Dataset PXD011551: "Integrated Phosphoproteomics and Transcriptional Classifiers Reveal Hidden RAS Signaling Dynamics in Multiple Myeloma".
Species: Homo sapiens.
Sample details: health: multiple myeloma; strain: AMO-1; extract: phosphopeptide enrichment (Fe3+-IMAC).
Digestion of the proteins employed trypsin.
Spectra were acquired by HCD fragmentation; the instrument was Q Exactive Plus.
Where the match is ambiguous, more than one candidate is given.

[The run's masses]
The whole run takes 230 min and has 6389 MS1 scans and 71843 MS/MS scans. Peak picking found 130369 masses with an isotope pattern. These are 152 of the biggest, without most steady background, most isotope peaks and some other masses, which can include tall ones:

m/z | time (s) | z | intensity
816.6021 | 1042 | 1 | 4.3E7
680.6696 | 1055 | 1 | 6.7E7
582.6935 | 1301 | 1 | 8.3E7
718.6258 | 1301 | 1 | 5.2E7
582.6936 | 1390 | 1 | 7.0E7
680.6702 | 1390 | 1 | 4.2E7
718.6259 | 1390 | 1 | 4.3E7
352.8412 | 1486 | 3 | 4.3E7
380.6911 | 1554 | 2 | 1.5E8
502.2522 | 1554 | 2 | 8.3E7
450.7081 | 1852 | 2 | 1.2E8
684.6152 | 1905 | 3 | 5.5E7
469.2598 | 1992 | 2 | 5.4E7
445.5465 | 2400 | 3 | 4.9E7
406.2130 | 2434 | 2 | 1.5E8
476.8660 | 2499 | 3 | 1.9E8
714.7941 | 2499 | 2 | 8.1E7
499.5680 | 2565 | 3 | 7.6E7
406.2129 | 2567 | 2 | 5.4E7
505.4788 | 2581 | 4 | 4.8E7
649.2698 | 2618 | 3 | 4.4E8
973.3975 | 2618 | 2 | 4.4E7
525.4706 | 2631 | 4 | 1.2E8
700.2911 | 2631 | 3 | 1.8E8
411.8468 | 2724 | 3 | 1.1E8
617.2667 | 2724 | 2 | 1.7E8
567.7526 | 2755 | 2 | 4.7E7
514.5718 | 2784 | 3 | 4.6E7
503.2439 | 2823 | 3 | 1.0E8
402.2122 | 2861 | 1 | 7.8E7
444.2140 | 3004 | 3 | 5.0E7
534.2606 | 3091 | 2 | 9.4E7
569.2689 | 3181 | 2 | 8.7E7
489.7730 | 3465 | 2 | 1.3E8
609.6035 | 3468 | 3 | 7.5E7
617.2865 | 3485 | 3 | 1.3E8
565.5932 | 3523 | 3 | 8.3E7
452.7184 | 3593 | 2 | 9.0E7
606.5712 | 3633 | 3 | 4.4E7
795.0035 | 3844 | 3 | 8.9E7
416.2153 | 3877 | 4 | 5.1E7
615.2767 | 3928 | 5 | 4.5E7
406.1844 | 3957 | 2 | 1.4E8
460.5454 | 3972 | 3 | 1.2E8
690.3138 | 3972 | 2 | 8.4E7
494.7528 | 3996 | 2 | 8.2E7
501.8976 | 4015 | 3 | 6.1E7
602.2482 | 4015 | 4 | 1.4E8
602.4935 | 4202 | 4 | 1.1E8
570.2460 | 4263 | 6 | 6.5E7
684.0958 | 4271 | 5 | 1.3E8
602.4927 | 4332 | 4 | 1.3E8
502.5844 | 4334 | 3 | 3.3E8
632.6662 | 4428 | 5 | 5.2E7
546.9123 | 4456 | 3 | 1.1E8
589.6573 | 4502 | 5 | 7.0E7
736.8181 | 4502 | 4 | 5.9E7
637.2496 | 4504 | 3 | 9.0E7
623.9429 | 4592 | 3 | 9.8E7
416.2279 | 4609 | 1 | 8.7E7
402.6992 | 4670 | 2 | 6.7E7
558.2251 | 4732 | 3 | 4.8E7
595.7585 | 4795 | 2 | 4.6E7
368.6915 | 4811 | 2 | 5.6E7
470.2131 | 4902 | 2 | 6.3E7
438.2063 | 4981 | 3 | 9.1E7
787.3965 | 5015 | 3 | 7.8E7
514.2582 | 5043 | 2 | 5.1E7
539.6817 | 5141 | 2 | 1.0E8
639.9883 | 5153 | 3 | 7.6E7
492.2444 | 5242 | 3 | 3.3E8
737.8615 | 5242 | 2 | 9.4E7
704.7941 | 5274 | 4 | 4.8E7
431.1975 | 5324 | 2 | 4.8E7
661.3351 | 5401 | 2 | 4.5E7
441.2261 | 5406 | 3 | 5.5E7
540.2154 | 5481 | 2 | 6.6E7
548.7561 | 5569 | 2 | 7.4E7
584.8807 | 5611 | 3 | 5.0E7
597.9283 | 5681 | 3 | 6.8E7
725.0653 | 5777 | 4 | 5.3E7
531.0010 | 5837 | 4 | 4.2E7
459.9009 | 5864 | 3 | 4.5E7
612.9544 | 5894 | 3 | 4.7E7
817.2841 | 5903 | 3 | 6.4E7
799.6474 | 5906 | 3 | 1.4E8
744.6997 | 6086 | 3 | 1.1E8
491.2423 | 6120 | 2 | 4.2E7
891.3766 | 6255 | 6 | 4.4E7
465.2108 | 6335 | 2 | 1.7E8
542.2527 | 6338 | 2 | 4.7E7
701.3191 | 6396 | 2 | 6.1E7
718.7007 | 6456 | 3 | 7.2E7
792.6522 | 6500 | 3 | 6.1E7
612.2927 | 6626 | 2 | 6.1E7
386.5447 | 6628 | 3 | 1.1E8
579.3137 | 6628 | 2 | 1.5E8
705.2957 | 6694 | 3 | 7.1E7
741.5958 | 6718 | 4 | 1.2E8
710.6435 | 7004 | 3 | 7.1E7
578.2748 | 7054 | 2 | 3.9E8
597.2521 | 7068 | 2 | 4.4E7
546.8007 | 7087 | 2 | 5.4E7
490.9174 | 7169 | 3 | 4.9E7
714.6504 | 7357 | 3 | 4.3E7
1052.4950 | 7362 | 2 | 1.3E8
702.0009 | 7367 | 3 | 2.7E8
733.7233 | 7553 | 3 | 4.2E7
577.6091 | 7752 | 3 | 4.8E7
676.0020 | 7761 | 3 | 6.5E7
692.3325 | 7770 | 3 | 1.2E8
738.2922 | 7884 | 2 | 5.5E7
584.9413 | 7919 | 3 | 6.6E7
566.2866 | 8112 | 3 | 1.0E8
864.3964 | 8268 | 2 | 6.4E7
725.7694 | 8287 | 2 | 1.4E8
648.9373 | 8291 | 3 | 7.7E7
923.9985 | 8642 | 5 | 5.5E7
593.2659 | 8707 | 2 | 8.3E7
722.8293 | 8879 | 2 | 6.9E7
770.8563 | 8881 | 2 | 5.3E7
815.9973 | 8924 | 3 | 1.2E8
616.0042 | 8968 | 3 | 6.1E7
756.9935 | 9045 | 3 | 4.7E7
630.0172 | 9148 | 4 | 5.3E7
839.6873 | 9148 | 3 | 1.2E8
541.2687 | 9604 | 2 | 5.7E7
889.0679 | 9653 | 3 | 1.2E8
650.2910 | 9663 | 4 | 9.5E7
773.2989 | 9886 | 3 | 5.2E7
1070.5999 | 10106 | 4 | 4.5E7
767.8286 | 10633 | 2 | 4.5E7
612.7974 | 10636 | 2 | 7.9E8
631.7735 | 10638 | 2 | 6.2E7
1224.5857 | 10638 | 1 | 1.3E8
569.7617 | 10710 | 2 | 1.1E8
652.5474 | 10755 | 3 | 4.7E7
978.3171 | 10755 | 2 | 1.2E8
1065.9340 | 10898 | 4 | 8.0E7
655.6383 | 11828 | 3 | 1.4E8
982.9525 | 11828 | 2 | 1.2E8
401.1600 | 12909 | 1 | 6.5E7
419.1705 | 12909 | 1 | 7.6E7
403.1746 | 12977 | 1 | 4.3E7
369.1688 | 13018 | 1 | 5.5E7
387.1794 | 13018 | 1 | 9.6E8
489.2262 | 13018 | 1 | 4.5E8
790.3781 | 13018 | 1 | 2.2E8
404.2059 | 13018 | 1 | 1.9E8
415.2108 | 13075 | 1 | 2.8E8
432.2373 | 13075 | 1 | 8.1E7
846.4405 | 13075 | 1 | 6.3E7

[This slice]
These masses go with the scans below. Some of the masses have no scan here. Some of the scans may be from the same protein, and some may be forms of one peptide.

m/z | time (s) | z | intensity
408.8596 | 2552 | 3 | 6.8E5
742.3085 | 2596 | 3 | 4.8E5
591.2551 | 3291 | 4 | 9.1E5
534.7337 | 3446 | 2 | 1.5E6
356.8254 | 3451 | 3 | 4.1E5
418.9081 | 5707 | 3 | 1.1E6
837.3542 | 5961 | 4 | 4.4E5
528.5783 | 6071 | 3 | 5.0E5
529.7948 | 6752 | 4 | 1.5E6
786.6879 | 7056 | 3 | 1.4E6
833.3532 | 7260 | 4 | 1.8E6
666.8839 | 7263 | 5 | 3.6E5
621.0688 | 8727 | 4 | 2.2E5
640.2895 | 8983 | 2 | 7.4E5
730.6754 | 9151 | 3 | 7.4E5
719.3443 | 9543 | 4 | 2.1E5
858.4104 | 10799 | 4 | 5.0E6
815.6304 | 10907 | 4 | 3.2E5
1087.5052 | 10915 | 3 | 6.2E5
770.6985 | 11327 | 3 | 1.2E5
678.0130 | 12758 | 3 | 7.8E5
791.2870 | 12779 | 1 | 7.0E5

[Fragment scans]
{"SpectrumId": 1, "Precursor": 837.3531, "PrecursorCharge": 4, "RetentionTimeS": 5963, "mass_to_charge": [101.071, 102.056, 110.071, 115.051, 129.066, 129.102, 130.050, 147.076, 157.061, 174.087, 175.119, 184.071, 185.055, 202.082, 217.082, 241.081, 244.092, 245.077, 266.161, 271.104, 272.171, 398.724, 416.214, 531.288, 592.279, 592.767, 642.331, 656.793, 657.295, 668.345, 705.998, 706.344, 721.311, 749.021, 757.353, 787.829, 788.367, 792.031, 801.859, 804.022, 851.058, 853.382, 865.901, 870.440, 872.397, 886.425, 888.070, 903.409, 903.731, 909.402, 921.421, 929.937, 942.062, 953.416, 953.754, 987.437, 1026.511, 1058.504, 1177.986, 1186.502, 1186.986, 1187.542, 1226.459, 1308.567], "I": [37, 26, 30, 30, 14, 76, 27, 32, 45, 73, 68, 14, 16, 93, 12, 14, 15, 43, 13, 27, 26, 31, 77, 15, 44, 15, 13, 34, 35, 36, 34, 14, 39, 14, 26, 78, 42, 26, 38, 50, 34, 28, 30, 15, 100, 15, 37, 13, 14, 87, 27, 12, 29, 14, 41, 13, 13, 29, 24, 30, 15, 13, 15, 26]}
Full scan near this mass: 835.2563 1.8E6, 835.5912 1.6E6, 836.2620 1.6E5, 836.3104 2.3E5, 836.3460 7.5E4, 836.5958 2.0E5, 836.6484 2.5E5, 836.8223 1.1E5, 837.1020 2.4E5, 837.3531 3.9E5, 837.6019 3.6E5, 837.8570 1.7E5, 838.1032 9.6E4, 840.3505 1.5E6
Suggested sequence: NSS[Phospho]TDQGSDEEGSLQKEQESAM[Oxidation]DKHNLER with an M+1 precursor
Posterior probability: 0.45
Close rivals: NSSTDQGS[Phospho]DEEGSLQKEQESAM[Oxidation]DKHNLER with an M+1 precursor, 0.25; NSST[Phospho]DQGSDEEGSLQKEQESAM[Oxidation]DKHNLER with an M+1 precursor, 0.10; NSSTDQGSDEEGS[Phospho]LQKEQESAM[Oxidation]DKHNLER with an M+1 precursor, 0.05
Identified fragments for the first candidate: y1 175.12 | y4 531.29 | y5 668.35 | y6++ 398.72 | y8 1058.50 | y13++ 801.86 | y14++ 865.90 | y15++ 929.94 | y18+++ 706.00 | y19+++ 749.02 | y20++ 1187.54 | y20+++ 792.03 | b2 202.08 | y15-NH3++ 921.42 | y23-NH3++ 1308.57 | b2-H2O 184.07 | b2-NH3 185.06 | b3-H3PO4 271.10 | a2 174.09 | imm Q 101.07 | imm E 102.06 | imm H 110.07

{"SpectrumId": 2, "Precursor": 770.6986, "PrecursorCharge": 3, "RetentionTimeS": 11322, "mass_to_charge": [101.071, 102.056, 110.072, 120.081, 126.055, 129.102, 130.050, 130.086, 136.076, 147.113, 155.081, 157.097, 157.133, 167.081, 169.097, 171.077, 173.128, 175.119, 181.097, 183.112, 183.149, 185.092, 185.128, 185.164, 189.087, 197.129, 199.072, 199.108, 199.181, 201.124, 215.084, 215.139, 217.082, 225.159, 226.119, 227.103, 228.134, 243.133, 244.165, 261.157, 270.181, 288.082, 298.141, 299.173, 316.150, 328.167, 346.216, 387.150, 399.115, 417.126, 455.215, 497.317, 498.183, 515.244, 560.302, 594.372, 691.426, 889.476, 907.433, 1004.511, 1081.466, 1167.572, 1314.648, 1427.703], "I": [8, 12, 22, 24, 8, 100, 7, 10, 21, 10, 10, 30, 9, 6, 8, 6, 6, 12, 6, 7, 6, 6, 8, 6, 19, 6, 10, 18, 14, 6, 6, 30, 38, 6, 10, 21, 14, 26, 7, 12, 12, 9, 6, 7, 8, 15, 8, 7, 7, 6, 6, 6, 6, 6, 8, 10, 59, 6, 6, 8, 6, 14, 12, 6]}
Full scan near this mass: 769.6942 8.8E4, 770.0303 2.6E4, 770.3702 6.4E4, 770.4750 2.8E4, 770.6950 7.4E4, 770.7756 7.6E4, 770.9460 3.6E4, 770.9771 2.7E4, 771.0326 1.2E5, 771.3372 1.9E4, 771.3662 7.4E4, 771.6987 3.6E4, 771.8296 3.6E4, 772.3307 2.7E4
Suggested sequence: GVLEGDDVLFYDES[Phospho]PPPRPK
Posterior probability: 0.99
Identified fragments: y1 147.11 | y2 244.17 | y4 497.32 | y5 594.37 | y6 691.43 | y6++ 346.22 | b2 157.10 | b3 270.18 | y1-NH3 130.09 | y9-H3PO4 1004.51 | y10-H3PO4 1167.57 | y11-H3PO4 1314.65 | y16-H3PO4++ 907.43 | a2 129.10 | internal LE-CO 215.14 | internal LE 243.13 | internal GDD 288.08 | internal GDDV 387.15 | internal EGDD 417.13 | imm E 102.06 | imm F 120.08 | imm Y 136.08

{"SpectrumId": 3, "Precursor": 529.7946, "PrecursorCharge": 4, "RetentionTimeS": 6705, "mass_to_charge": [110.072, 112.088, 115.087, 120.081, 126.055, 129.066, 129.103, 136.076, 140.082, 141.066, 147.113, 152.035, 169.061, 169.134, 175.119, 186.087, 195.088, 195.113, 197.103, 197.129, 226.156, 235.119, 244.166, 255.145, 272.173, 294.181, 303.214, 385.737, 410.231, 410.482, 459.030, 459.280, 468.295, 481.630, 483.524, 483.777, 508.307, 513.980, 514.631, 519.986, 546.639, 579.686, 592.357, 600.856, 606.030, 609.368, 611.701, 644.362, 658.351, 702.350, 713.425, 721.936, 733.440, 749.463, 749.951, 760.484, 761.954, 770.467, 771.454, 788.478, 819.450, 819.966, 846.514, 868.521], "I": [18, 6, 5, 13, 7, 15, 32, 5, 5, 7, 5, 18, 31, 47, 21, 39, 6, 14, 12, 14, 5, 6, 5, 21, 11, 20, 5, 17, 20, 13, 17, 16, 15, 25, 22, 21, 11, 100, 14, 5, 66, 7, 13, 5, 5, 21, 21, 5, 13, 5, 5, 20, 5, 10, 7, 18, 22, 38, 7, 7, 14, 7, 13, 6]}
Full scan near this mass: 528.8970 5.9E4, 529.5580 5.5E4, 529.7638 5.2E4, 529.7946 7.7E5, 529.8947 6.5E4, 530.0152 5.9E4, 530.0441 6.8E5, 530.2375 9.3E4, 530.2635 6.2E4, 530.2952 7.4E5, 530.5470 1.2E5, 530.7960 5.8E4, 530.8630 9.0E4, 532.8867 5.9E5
Suggested sequence: GQPPVPPKPS[Phospho]IRPRPGSLR
Posterior probability: 0.50
Close rivals: GQPPVPPKPSIRPRPGS[Phospho]LR, 0.35
Identified fragments for the first candidate: y1 175.12 | y11++ 658.35 | y14++ 819.45 | y14+++ 546.64 | y17+++ 644.36 | y17++++ 483.52 | b2 186.09 | y11-H3PO4++ 609.37 | y13-H3PO4++ 721.94 | y14-H3PO4++ 770.47 | y16-H3PO4++ 868.52 | b2-NH3 169.06 | a3 255.15 | internal PPV 294.18 | imm R-NH3 112.09 | y17++++ M+1 483.78

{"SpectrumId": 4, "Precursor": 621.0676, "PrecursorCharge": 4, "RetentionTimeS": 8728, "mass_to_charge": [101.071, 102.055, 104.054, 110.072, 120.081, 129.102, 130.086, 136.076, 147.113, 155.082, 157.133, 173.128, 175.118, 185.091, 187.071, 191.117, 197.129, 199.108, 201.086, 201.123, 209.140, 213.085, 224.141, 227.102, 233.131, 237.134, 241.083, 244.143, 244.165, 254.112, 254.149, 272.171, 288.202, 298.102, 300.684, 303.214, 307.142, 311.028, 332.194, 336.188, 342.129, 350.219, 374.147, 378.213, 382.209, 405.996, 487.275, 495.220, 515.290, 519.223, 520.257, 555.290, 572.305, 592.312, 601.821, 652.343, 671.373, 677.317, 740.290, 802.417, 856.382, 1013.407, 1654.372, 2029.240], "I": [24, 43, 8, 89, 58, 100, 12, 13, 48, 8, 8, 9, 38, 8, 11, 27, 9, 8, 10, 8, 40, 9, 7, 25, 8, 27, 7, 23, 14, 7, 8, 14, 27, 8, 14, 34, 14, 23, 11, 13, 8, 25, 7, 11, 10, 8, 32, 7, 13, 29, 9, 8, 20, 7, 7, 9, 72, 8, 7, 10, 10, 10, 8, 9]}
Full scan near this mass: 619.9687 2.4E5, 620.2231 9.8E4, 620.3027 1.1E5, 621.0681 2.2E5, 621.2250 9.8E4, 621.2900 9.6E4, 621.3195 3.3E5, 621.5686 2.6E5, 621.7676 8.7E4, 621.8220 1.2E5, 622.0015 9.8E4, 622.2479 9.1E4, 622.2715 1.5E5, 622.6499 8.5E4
Suggested sequence: HVLHLVC[Carbamidomethyl]NVKS[Phospho]PSKMPEINAK
Posterior probability: 0.75
Close rivals: HVLHLVC[Carbamidomethyl]NVKSPS[Phospho]KMPEINAK, 0.15
Identified fragments for the first candidate: y1 147.11 | y3 332.19 | y6 671.37 | y6++ 336.19 | y7 802.42 | b2 237.13 | b3 350.22 | b4 487.28 | b4++ 244.14 | b5++ 300.68 | y1-H2O 129.10 | y1-NH3 130.09 | y2-NH3 201.12 | a2 209.14 | internal VC[Carbamidomethyl]N 374.15 | imm E 102.06 | imm M 104.05 | imm H 110.07

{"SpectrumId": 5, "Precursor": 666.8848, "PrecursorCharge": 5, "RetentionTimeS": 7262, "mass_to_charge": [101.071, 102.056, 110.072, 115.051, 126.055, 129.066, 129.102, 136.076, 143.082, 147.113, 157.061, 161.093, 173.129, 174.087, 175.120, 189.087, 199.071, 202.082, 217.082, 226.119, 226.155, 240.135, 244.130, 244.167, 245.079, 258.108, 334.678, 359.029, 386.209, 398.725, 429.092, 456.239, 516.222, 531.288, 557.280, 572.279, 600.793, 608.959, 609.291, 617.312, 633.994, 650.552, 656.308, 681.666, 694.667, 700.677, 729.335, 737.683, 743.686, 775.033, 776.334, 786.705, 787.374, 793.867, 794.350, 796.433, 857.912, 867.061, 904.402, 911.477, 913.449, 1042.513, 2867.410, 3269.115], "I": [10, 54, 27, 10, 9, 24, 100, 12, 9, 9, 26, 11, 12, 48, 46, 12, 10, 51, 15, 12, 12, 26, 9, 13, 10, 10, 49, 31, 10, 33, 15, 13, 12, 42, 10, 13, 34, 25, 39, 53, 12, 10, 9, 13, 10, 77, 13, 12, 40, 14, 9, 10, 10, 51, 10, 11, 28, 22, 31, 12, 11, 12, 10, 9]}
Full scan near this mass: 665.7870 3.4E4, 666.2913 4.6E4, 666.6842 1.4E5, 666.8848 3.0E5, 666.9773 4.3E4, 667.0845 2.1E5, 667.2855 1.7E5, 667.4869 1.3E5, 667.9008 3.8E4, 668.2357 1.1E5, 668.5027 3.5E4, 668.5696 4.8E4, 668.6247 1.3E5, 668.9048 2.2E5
Suggested sequence: NSS[Phospho]TDQGSDEEGSLQKEQESAMDKHNLER with an M+1 precursor
Posterior probability: 0.30
Close rivals: NSSTDQGSDEEGS[Phospho]LQKEQESAMDKHNLER with an M+1 precursor, 0.25; NSSTDQGS[Phospho]DEEGSLQKEQESAMDKHNLER with an M+1 precursor, 0.20; NSST[Phospho]DQGSDEEGSLQKEQESAMDKHNLER with an M+1 precursor, 0.15
Identified fragments for the first candidate: y1 175.12 | y4 531.29 | y5++ 334.68 | y6 796.43 | y6++ 398.73 | y7 911.48 | y7++ 456.24 | y8 1042.51 | y9++ 557.28 | y10++ 600.79 | y12++ 729.34 | y13++ 793.87 | y14++ 857.91 | y14+++ 572.28 | y17+++ 681.67 | y18+++ 700.68 | y19+++ 743.69 | y20+++ 786.71 | b2 202.08 | y11-H2O++ 656.31 | a2 174.09 | internal TD-CO 189.09 | internal TD-H2O 199.07 | internal TD 217.08 | internal DK 244.13 | internal DE 245.08 | internal EQ 258.11 | imm Q 101.07 | imm E 102.06 | imm H 110.07

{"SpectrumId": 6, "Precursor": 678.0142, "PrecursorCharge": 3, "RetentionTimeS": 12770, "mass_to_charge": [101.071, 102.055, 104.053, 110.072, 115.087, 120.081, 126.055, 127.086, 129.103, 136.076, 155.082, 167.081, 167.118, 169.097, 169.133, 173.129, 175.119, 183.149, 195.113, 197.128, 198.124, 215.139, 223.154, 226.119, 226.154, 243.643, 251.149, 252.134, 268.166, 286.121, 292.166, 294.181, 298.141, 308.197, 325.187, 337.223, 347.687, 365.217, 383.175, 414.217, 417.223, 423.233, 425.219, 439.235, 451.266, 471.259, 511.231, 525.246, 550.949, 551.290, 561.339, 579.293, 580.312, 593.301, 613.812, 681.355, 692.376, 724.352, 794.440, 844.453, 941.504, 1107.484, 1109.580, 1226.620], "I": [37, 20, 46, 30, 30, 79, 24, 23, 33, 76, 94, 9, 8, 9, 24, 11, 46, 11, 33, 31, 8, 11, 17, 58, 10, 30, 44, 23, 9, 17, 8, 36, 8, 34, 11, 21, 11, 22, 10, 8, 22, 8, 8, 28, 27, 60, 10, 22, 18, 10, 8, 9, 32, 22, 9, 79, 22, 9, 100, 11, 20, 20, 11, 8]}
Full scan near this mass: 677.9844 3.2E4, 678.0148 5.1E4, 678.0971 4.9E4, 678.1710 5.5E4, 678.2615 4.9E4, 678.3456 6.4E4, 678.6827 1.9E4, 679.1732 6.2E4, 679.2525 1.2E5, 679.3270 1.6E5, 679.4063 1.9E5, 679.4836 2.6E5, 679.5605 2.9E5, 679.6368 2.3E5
Suggested sequence: HLPS[Phospho]PPTLDSIITEYLR
Posterior probability: 0.80
Close rivals: HLPSPPT[Phospho]LDSIITEYLR, 0.10
Identified fragments for the first candidate: y1 175.12 | y3 451.27 | y4 580.31 | y5 681.36 | y6 794.44 | y9 1109.58 | b2 251.15 | b4-H3PO4 417.22 | b10-H2O 1107.48 | a2 223.15 | imm E 102.06 | imm H 110.07 | imm Y 136.08

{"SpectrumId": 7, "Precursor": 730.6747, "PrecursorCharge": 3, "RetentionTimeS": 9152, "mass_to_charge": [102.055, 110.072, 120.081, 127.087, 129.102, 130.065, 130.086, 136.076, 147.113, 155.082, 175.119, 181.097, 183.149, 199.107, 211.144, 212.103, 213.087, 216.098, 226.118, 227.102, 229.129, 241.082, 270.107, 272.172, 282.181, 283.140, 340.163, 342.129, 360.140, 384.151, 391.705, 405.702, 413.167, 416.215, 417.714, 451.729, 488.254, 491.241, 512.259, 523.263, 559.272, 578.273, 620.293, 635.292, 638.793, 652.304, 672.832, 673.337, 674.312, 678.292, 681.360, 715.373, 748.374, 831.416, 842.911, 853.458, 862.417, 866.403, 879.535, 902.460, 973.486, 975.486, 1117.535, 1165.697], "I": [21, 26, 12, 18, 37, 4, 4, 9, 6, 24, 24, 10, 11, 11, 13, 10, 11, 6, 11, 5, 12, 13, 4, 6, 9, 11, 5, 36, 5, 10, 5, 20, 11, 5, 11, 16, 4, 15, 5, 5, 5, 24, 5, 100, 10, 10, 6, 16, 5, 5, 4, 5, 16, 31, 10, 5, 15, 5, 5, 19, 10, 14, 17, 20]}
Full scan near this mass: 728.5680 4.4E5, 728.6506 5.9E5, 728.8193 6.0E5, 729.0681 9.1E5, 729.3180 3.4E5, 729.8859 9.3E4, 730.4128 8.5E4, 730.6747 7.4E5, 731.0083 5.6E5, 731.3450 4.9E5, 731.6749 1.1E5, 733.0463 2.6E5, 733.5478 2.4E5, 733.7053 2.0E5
Suggested sequence: GPGQGSGHLAIGSAAT[Phospho]LGSGGMAR
Posterior probability: 0.99
Identified fragments: y1 175.12 | y5 491.24 | y6 578.27 | y7 635.29 | y8 748.37 | b2 155.08 | b3 212.10 | b4 340.16 | b8 678.29 | b10 862.42 | b11 975.49 | b11++ 488.25 | y2-NH3 229.13 | y9-H3PO4 831.42 | y9-H3PO4++ 416.22 | y10-H3PO4 902.46 | y10-H3PO4++ 451.73 | y11-H3PO4 973.49 | y13-H3PO4 1117.54 | y13-H3PO4++ 559.27 | b16-H3PO4++ 672.83 | a2 127.09 | internal GSA 216.10 | internal PGQ 283.14 | imm H 110.07

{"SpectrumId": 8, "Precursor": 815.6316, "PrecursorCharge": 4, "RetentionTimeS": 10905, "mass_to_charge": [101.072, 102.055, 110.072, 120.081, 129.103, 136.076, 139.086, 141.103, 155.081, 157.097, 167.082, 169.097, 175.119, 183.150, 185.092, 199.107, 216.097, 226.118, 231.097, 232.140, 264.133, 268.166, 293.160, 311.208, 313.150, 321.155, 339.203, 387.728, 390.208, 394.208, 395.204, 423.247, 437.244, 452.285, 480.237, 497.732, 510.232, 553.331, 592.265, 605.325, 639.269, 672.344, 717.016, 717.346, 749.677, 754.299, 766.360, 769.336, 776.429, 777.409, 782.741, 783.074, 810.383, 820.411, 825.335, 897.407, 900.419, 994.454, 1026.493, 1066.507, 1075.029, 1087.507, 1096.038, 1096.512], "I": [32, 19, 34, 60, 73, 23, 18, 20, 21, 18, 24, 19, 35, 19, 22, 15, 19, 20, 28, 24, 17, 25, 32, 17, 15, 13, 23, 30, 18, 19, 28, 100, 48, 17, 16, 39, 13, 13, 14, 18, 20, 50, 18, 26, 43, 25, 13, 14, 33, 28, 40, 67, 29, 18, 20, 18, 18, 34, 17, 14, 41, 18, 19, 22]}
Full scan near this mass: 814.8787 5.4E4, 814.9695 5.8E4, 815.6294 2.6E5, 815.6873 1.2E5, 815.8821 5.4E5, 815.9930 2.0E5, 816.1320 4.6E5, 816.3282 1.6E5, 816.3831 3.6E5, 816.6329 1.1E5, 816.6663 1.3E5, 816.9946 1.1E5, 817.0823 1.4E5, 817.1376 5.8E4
Suggested sequence: APGLITPGS[Phospho]PPPAQQNQYVHISSS[Phospho]PQNTGR
Posterior probability: 0.25
Close rivals: APGLITPGS[Phospho]PPPAQQNQYVHIS[Phospho]SSPQNTGR, 0.20; APGLITPGS[Phospho]PPPAQQNQYVHISS[Phospho]SPQNTGR, 0.15; MGQAPSQSLLPPAQDQPRS[Phospho]PVPSAFSDQSR, 0.10
Identified fragments for the first candidate: y1 175.12 | y2 232.14 | y6 672.34 | y19++ 1096.51 | b2 169.10 | b3 226.12 | b4 339.20 | b5 452.29 | b6 553.33 | y19-H2O++ 1087.51 | y20-H3PO4++ 1096.04 | b9-H3PO4 776.43 | a2 141.10 | a4 311.21 | internal PGL 268.17 | internal PPAQ 394.21 | imm Q 101.07 | imm H 110.07 | imm Y 136.08

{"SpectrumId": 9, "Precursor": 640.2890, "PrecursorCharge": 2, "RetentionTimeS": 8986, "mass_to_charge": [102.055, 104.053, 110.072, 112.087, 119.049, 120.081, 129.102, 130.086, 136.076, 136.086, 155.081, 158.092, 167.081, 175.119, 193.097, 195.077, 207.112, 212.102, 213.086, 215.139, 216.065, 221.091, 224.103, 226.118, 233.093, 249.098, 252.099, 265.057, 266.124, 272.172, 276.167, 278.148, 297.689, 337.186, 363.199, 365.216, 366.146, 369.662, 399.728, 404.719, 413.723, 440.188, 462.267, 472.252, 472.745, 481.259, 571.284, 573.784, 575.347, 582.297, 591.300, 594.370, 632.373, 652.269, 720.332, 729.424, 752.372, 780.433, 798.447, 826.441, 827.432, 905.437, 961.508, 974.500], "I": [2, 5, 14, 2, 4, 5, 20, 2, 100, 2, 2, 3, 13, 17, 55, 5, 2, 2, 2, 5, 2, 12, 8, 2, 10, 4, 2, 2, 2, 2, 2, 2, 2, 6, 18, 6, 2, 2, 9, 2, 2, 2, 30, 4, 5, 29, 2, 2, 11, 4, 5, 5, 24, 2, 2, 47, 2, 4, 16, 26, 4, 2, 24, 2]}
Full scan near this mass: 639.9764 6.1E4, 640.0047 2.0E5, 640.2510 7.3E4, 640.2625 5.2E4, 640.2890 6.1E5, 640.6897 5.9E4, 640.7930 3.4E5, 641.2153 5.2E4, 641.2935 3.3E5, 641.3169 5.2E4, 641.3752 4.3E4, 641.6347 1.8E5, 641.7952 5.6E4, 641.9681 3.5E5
Suggested sequence: GYYS[Phospho]PGIVSTR
Posterior probability: 0.99
Identified fragments: y1 175.12 | y2 276.17 | y3 363.20 | y4 462.27 | y5 575.35 | y6 632.37 | y7 729.42 | y7++ 365.22 | b2 221.09 | y1-NH3 158.09 | y8-H3PO4 798.45 | y8-H3PO4++ 399.73 | y9-H3PO4 961.51 | y9-H3PO4++ 481.26 | b3-H2O 366.15 | b7-H3PO4 720.33 | a2 193.10 | prec-H3PO4++ 591.30 | internal PG 155.08 | internal S[Phospho]P 265.06 | imm R-NH3 112.09 | imm Y 136.08

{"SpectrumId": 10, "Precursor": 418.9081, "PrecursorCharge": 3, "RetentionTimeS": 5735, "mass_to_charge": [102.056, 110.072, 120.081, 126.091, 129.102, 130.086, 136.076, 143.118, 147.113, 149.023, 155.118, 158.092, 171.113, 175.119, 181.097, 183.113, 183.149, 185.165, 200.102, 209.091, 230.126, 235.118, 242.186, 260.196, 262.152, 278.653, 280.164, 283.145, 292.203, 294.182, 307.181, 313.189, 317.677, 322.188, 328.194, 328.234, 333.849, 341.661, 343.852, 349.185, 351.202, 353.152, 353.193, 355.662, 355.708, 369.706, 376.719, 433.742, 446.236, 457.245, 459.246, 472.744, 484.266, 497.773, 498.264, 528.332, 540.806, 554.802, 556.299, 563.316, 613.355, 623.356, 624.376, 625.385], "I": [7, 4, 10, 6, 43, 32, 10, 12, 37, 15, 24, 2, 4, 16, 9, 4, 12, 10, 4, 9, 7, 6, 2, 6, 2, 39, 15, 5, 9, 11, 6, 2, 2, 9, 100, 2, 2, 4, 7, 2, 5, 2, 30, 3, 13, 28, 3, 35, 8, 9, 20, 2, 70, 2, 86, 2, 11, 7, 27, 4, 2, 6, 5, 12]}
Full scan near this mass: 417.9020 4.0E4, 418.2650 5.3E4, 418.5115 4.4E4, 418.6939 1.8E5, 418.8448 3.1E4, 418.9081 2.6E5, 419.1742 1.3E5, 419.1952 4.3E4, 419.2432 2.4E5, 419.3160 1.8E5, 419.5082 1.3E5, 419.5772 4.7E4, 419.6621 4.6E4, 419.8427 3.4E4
Suggested sequence: unidentified

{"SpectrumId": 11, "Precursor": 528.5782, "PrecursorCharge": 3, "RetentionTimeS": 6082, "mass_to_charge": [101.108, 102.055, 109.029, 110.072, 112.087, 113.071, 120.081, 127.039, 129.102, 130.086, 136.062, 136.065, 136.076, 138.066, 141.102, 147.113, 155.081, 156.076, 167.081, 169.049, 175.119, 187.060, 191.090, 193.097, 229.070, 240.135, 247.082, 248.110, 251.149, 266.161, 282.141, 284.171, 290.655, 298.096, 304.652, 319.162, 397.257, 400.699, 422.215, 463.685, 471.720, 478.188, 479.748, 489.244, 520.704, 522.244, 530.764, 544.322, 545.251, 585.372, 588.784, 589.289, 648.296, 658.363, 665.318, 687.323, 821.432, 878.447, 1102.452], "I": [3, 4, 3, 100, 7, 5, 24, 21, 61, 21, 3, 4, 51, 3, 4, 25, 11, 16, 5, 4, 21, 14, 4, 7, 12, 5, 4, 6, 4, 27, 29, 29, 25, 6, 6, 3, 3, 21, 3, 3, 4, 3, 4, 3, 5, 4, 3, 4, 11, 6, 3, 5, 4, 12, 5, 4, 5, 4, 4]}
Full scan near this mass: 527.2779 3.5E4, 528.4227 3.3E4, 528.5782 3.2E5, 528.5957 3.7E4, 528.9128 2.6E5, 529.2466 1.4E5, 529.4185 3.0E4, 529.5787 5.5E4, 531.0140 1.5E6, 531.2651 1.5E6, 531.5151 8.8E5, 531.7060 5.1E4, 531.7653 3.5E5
Suggested sequence: KC[Carbamidomethyl]HS[Phospho]LGYNFIHK
Posterior probability: 0.99
Identified fragments: y1 147.11 | y2 284.17 | y3 397.26 | y4 544.32 | y5 658.36 | y6 821.43 | y7 878.45 | y10++ 648.30 | b7++ 463.69 | b8++ 520.70 | y1-H2O 129.10 | y1-NH3 130.09 | y2-H2O 266.16 | b2-H2O++ 136.07 | b4-H3PO4++ 248.11 | b5-H3PO4++ 304.65 | b6-H3PO4 665.32 | b8-H3PO4++ 471.72 | b9-H3PO4++ 545.25 | a1 101.11 | internal IH 251.15 | internal C[Carbamidomethyl]H 298.10 | imm H 110.07 | imm F 120.08 | imm Y 136.08

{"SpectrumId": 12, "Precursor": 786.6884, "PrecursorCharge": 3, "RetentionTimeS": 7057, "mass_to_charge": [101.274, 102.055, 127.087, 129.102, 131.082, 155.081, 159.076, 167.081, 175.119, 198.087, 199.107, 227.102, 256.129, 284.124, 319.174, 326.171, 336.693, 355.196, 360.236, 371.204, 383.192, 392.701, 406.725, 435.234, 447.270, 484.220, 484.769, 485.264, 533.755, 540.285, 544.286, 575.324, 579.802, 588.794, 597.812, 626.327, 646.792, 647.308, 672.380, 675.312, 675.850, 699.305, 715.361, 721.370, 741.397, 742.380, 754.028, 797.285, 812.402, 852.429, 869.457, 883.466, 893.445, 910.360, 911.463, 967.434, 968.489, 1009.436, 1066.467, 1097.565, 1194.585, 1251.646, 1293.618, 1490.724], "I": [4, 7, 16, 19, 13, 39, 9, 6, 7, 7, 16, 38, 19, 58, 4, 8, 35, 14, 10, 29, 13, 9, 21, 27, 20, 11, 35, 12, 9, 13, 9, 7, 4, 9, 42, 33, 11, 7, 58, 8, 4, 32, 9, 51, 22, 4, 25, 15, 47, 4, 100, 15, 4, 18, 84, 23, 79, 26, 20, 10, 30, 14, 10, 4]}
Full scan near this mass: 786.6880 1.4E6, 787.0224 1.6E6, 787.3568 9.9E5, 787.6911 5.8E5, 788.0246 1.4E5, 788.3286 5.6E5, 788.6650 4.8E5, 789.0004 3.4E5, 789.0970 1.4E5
Suggested sequence: SAAS[Phospho]REDLVGPEVGAS[Phospho]PQSGRK
Posterior probability: 0.80
Close rivals: S[Phospho]AASREDLVGPEVGAS[Phospho]PQSGRK, 0.15
Identified fragments for the first candidate: y3 360.24 | y4 447.27 | y5 575.32 | y6 672.38 | y6++ 336.69 | y9 967.43 | y9++ 484.22 | y10++ 533.76 | y13++ 675.31 | b2 159.08 | b7 797.29 | b8 910.36 | b9 1009.44 | b10 1066.47 | y1-H2O 129.10 | y7-H3PO4 741.40 | y7-H3PO4++ 371.20 | y8-H3PO4++ 406.73 | y9-H3PO4 869.46 | y9-H3PO4++ 435.23 | y10-H3PO4++ 484.77 | y11-H3PO4 1097.57 | y12-H3PO4++ 597.81 | y13-H3PO4 1251.65 | y13-H3PO4++ 626.33 | y14-H3PO4++ 675.85 | b7-H3PO4 699.31 | b8-H3PO4 812.40 | b9-H3PO4 911.46 | b10-H3PO4 968.49 | b12-H3PO4 1194.59 | a2 131.08 | prec-H3PO4+++ 754.03 | internal GP-CO 127.09 | internal GP 155.08 | internal PE-CO 199.11 | internal PE 227.10 | internal GPE 284.12 | internal PEV 326.17 | internal VGPE 383.19 | imm E 102.06

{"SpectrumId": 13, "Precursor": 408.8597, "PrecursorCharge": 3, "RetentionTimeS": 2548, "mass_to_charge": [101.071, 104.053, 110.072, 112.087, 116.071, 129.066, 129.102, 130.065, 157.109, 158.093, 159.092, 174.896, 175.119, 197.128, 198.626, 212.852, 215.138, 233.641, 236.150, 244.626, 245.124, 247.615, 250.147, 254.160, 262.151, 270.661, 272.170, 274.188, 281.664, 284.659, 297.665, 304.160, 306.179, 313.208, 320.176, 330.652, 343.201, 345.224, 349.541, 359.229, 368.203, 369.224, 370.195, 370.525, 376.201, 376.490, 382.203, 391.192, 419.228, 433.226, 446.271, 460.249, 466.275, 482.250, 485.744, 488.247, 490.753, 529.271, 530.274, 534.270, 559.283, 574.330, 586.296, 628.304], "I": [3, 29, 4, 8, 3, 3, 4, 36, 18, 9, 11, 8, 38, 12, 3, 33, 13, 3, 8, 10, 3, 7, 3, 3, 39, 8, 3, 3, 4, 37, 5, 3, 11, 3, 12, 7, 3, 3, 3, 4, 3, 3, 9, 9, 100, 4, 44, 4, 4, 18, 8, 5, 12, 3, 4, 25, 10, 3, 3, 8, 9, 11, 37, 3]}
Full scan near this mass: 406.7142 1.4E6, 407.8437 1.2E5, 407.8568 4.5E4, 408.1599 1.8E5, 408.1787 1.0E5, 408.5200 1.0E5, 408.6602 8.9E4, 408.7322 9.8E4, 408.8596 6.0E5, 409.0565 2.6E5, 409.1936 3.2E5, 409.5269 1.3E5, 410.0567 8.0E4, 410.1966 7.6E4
Suggested sequence: RRWS[Phospho]APESR
Posterior probability: 0.99
Identified fragments: y1 175.12 | y2 262.15 | y3 391.19 | y4 488.25 | y4++ 244.63 | y5 559.28 | b2 313.21 | b2++ 157.11 | b3++ 250.15 | y1-NH3 158.09 | y2-NH3 245.12 | y6-H3PO4 628.30 | y8-H3PO4++ 485.74 | b4-H3PO4++ 284.66 | b5-H3PO4++ 320.18 | b7-H3PO4++ 433.23 | prec-H3PO4+++ 376.20 | imm R-NH3 112.09 | imm W 159.09

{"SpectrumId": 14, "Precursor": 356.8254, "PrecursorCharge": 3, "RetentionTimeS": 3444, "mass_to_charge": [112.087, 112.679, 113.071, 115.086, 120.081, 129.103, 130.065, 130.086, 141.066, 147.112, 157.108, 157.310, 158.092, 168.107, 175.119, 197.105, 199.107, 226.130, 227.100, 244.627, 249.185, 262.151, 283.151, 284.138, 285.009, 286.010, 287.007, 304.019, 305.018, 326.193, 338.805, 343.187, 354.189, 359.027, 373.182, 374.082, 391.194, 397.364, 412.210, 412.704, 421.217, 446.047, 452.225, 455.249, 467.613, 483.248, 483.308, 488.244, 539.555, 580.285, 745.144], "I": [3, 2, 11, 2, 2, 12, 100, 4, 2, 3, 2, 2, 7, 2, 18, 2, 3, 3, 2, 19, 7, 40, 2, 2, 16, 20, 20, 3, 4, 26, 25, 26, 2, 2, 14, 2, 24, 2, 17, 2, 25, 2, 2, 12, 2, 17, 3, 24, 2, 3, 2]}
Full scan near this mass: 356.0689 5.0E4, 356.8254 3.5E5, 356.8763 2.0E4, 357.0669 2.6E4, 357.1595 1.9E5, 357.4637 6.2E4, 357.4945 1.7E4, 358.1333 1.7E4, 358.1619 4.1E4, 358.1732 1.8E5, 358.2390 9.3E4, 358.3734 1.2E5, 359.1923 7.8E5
Relative to scan 13, the neutral mass is about 156.10 Da lighter. The peaks in common include that scan's y1, y2, y3, y4 and y4++.
Suggested sequence: RWS[Phospho]APESR
Posterior probability: 0.99
Identified fragments: y1 175.12 | y2 262.15 | y3 391.19 | y4 488.24 | y4++ 244.63 | b2 343.19 | y1-H2O 157.11 | y1-NH3 158.09 | y3-H2O 373.18 | b3-H3PO4 412.21 | b4-H3PO4 483.25 | imm R-NH3 112.09

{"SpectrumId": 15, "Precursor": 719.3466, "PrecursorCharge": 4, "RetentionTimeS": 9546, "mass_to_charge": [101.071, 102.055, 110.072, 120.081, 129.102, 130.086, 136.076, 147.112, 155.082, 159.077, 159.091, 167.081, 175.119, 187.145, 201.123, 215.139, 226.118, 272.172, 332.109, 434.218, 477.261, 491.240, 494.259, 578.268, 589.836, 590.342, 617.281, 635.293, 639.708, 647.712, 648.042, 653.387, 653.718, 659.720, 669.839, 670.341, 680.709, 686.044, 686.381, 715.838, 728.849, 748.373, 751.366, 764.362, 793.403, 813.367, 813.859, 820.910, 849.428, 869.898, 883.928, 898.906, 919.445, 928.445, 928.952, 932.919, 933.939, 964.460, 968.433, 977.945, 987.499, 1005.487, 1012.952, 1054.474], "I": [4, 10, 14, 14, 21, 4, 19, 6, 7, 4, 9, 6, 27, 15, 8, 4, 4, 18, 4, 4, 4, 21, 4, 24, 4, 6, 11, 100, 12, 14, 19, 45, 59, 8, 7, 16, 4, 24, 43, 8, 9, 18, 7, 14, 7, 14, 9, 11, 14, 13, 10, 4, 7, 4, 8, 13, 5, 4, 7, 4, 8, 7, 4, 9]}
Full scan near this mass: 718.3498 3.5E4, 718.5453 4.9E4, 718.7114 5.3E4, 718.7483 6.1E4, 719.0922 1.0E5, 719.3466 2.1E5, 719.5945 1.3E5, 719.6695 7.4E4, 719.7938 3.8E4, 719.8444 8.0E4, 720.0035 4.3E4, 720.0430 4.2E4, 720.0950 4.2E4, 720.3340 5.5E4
Suggested sequence: LDDS[Phospho]PRGPGQGSGHLAIGSAATLGSGGMAR with an M+1 precursor
Posterior probability: 0.80
Close rivals: LDDSPRGPGQGS[Phospho]GHLAIGSAATLGSGGMAR with an M+1 precursor, 0.10
Identified fragments for the first candidate: y1 175.12 | y4 434.22 | y5 491.24 | y6 578.27 | y7 635.29 | y8 748.37 | y9 849.43 | b16++ 813.37 | b17++ 869.90 | b21++ 1012.95 | y7-H2O 617.28 | b10-H3PO4 1005.49 | b15-H3PO4++ 728.85 | b16-H3PO4++ 764.36 | b17-H3PO4++ 820.91 | b19-H2O++ 932.92 | b20-H3PO4++ 928.45 | b20-H2O++ 968.43 | b22-H2O++ 1054.47 | a2 201.12 | internal GP 155.08 | internal SA 159.08 | internal TL-CO 187.15 | internal TL 215.14 | imm Q 101.07 | imm H 110.07 | b20-H3PO4++ M+1 928.95

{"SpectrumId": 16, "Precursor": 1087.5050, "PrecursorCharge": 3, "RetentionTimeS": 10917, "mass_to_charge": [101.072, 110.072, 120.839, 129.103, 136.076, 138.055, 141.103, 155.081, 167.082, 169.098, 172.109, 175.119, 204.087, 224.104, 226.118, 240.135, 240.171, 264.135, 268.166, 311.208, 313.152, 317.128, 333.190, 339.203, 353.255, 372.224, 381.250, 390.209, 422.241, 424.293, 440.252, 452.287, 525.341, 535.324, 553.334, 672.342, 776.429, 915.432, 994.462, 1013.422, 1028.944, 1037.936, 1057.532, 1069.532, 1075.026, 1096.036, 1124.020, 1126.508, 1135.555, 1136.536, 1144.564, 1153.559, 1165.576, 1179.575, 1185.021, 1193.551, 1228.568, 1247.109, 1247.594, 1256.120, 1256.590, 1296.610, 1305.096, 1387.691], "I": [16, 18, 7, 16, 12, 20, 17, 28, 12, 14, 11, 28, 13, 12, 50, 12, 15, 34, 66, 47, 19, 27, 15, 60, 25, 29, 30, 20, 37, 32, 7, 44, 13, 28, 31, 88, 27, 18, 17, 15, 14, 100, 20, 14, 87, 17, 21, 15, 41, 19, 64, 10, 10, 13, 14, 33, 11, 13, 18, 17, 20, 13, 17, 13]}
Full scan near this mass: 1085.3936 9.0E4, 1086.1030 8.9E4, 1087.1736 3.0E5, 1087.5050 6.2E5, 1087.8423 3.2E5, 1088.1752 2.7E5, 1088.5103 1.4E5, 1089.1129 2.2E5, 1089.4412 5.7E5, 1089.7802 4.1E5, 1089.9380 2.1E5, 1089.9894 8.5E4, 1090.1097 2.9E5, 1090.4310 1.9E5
Suggested sequence: APGLITPGS[Phospho]PPPAQQNQYVHISSS[Phospho]PQNTGR with an M+1 precursor
Posterior probability: 0.60
Close rivals: APGLITPGS[Phospho]PPPAQQNQYVHIS[Phospho]SSPQNTGR with an M+1 precursor, 0.15; APGLITPGS[Phospho]PPPAQQNQYVHISS[Phospho]SPQNTGR with an M+1 precursor, 0.10
Identified fragments for the first candidate: y1 175.12 | y3 333.19 | y6 672.34 | y21++ 1193.55 | b2 169.10 | b3 226.12 | b4 339.20 | b5 452.29 | b6 553.33 | b12 1165.58 | y9-H3PO4 915.43 | y20-H3PO4++ 1096.04 | y21-H3PO4++ 1144.56 | y24-H3PO4++ 1305.10 | b6-H2O 535.32 | b9-H3PO4 776.43 | a2 141.10 | a4 311.21 | a5 424.29 | a6 525.34 | internal PGL 268.17 | internal PGLI 381.25 | imm Q 101.07 | imm H 110.07 | imm Y 136.08

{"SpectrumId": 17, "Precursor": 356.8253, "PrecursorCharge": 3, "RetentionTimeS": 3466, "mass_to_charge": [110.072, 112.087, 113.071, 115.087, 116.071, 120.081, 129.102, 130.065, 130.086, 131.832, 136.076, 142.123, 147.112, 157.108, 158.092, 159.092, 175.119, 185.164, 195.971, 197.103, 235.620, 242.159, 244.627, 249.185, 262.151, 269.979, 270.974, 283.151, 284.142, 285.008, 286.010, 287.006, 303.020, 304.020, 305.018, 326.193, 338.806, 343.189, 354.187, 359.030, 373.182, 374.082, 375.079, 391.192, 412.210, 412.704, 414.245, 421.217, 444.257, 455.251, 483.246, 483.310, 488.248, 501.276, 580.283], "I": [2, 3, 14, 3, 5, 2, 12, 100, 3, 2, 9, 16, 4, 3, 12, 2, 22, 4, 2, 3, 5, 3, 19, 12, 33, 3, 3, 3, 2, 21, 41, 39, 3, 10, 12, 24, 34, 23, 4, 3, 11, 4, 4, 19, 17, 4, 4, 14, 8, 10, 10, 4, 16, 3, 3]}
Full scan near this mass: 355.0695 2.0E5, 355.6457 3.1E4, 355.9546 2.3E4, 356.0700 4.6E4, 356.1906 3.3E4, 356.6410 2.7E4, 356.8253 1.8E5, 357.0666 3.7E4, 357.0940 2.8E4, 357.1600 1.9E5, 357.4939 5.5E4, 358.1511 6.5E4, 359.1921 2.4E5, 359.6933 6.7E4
Same precursor as scan 14 and at about the same time. Shared peaks include scan 14's b2, y1, y2, y3, y4 and y4++.
Suggested sequence: RWS[Phospho]APESR
Posterior probability: 0.99
Identified fragments: y1 175.12 | y2 262.15 | y3 391.19 | y4 488.25 | y4++ 244.63 | b2 343.19 | y1-H2O 157.11 | y1-NH3 158.09 | y3-H2O 373.18 | y4-H2O++ 235.62 | b3-H3PO4 412.21 | b4-H3PO4 483.25 | imm R-NH3 112.09 | imm W 159.09

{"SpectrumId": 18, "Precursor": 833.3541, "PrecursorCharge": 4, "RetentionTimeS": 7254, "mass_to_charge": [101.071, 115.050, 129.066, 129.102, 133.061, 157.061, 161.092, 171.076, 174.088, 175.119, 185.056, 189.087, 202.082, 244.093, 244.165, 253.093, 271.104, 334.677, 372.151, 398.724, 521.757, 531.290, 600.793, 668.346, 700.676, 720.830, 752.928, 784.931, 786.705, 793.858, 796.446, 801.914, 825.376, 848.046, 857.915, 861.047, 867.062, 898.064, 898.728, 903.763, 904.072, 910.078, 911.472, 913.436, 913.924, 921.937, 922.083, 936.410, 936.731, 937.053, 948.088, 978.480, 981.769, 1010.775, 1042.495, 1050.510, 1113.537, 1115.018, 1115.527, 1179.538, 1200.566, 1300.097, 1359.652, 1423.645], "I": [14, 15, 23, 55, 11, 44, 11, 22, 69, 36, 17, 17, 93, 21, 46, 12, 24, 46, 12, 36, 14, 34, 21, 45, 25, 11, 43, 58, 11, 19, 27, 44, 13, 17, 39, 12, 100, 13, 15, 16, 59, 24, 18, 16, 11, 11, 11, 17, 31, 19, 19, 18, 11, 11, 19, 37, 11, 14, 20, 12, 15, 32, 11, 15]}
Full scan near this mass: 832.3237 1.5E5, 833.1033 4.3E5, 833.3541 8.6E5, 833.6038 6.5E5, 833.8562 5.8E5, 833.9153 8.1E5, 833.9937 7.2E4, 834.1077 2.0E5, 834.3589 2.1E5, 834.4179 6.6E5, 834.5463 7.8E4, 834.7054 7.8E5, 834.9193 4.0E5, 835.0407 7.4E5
Suggested sequence: NSS[Phospho]TDQGSDEEGSLQKEQESAMDKHNLER with an M+1 precursor
Posterior probability: 0.55
Close rivals: NSSTDQGS[Phospho]DEEGSLQKEQESAMDKHNLER with an M+1 precursor, 0.35; NSST[Phospho]DQGSDEEGSLQKEQESAMDKHNLER with an M+1 precursor, 0.05
Identified fragments for the first candidate: y1 175.12 | y4 531.29 | y5 668.35 | y5++ 334.68 | y6 796.45 | y6++ 398.72 | y7 911.47 | y8 1042.50 | y8++ 521.76 | y9 1113.54 | y10 1200.57 | y10++ 600.79 | y13++ 793.86 | y14++ 857.92 | y15++ 921.94 | y16++ 978.48 | y18++ 1050.51 | y18+++ 700.68 | y19++ 1115.02 | y20++ 1179.54 | y20+++ 786.71 | b2 202.08 | y12-NH3++ 720.83 | y15-NH3++ 913.44 | y23-H2O++ 1300.10 | b2-NH3 185.06 | b3-H3PO4 271.10 | b4-H3PO4 372.15 | a2 174.09 | internal DQ 244.09 | imm Q 101.07 | y19++ M+1 1115.53

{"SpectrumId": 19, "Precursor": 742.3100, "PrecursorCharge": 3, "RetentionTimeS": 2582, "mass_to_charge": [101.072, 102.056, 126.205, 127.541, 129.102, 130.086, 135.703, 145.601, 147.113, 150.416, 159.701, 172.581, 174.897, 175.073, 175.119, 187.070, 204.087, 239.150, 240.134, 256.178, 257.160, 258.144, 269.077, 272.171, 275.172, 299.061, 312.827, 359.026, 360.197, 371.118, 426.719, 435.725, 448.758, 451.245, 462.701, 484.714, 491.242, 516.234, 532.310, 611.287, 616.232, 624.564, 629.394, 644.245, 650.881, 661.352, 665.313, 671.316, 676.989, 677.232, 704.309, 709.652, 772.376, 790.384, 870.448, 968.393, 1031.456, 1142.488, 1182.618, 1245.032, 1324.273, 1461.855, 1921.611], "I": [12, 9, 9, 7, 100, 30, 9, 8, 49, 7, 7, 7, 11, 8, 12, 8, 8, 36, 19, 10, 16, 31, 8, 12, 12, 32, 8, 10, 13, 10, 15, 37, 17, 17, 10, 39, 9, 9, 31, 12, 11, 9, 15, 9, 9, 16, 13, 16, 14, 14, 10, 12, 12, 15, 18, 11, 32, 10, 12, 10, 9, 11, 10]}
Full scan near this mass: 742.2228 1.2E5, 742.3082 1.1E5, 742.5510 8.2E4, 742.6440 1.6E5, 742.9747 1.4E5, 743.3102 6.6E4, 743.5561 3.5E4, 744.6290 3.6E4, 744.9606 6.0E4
Suggested sequence: VRKNS[Phospho]STDQGS[Phospho]DEEGSLQK
Posterior probability: 0.65
Close rivals: VRKNSS[Phospho]TDQGS[Phospho]DEEGSLQK, 0.20; VRKNSST[Phospho]DQGS[Phospho]DEEGSLQK, 0.15
Identified fragments for the first candidate: y1 147.11 | y2 275.17 | y5 532.31 | y6 661.35 | y7 790.38 | b2 256.18 | b5 665.31 | b8++ 484.71 | y1-H2O 129.10 | y1-NH3 130.09 | y2-H2O 257.16 | y2-NH3 258.14 | y7-H2O 772.38 | y10-H3PO4 1031.46 | y10-H3PO4++ 516.23 | b2-NH3 239.15 | b8-H3PO4 870.45 | b8-H3PO4++ 435.73 | prec-H3PO4+++ 709.65 | imm Q 101.07 | imm E 102.06

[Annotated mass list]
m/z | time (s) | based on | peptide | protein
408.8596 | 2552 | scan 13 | RRWS[Phospho]APESR | ATXN1
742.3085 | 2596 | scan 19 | VRKNS[Phospho]STDQGS[Phospho]DEEGSLQK (site uncertain) | GTF3C1
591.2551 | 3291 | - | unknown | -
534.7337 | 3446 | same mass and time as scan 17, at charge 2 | RWS[Phospho]APESR | ATXN1
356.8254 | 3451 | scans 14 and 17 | RWS[Phospho]APESR | ATXN1
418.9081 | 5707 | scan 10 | unknown | -
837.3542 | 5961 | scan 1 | NSS[Phospho]TDQGSDEEGSLQKEQESAM[Oxidation]DKHNLER with an M+1 precursor (site uncertain) | GTF3C1
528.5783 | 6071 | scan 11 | KC[Carbamidomethyl]HS[Phospho]LGYNFIHK | RALGPS2
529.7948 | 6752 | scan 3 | GQPPVPPKPS[Phospho]IRPRPGSLR (site uncertain) | ACAP1
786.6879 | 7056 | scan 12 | SAAS[Phospho]REDLVGPEVGAS[Phospho]PQSGRK (site uncertain) | RALGPS2
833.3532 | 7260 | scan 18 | NSS[Phospho]TDQGSDEEGSLQKEQESAMDKHNLER with an M+1 precursor (site uncertain) | GTF3C1
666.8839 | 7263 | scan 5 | NSS[Phospho]TDQGSDEEGSLQKEQESAMDKHNLER with an M+1 precursor (site uncertain) | GTF3C1
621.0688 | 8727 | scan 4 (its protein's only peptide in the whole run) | HVLHLVC[Carbamidomethyl]NVKS[Phospho]PSKMPEINAK (site uncertain) | HERPUD1 (rests on one peptide)
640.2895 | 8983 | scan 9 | GYYS[Phospho]PGIVSTR | GTF3C1
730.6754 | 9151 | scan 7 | GPGQGSGHLAIGSAAT[Phospho]LGSGGMAR | ACAP1
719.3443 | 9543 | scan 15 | LDDS[Phospho]PRGPGQGSGHLAIGSAATLGSGGMAR with an M+1 precursor (site uncertain) | ACAP1
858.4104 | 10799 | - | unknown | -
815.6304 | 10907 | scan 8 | APGLITPGS[Phospho]PPPAQQNQYVHISSS[Phospho]PQNTGR (only a guess) | ATXN1, if the peptide is right
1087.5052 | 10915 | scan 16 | APGLITPGS[Phospho]PPPAQQNQYVHISSS[Phospho]PQNTGR with an M+1 precursor (site uncertain) | ATXN1
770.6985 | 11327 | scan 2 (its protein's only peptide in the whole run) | GVLEGDDVLFYDES[Phospho]PPPRPK | MCM10 (rests on one peptide)
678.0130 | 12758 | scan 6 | HLPS[Phospho]PPTLDSIITEYLR (site uncertain) | DCAF1
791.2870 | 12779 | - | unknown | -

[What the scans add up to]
- Scans 1, 5, 9, 18 and 19: 3 peptides of General transcription factor 3C polypeptide 1 (GTF3C1, Q12789). These scans cover residues 1058-1089 and 1650-1660 of its 2109 residues.
- Scans 3, 7 and 15: 3 peptides of Arf-GAP with coiled-coil, ANK repeat and PH domain-containing protein 1 (ACAP1, Q15027). These scans cover residues 368-397 and 538-556 of its 740 residues.
- Scans 11 and 12: 2 peptides of Ras-specific guanine nucleotide-releasing factor RalGPS2 (RALGPS2, Q86X27). These scans cover residues 293-314 and 340-351 of its 583 residues.
- Scans 13, 14, 16 and 17: 3 peptides of Ataxin-1 (ATXN1, P54253). These scans cover residues 230-259 and 772-780 of its 815 residues. Scan 8 may belong here too.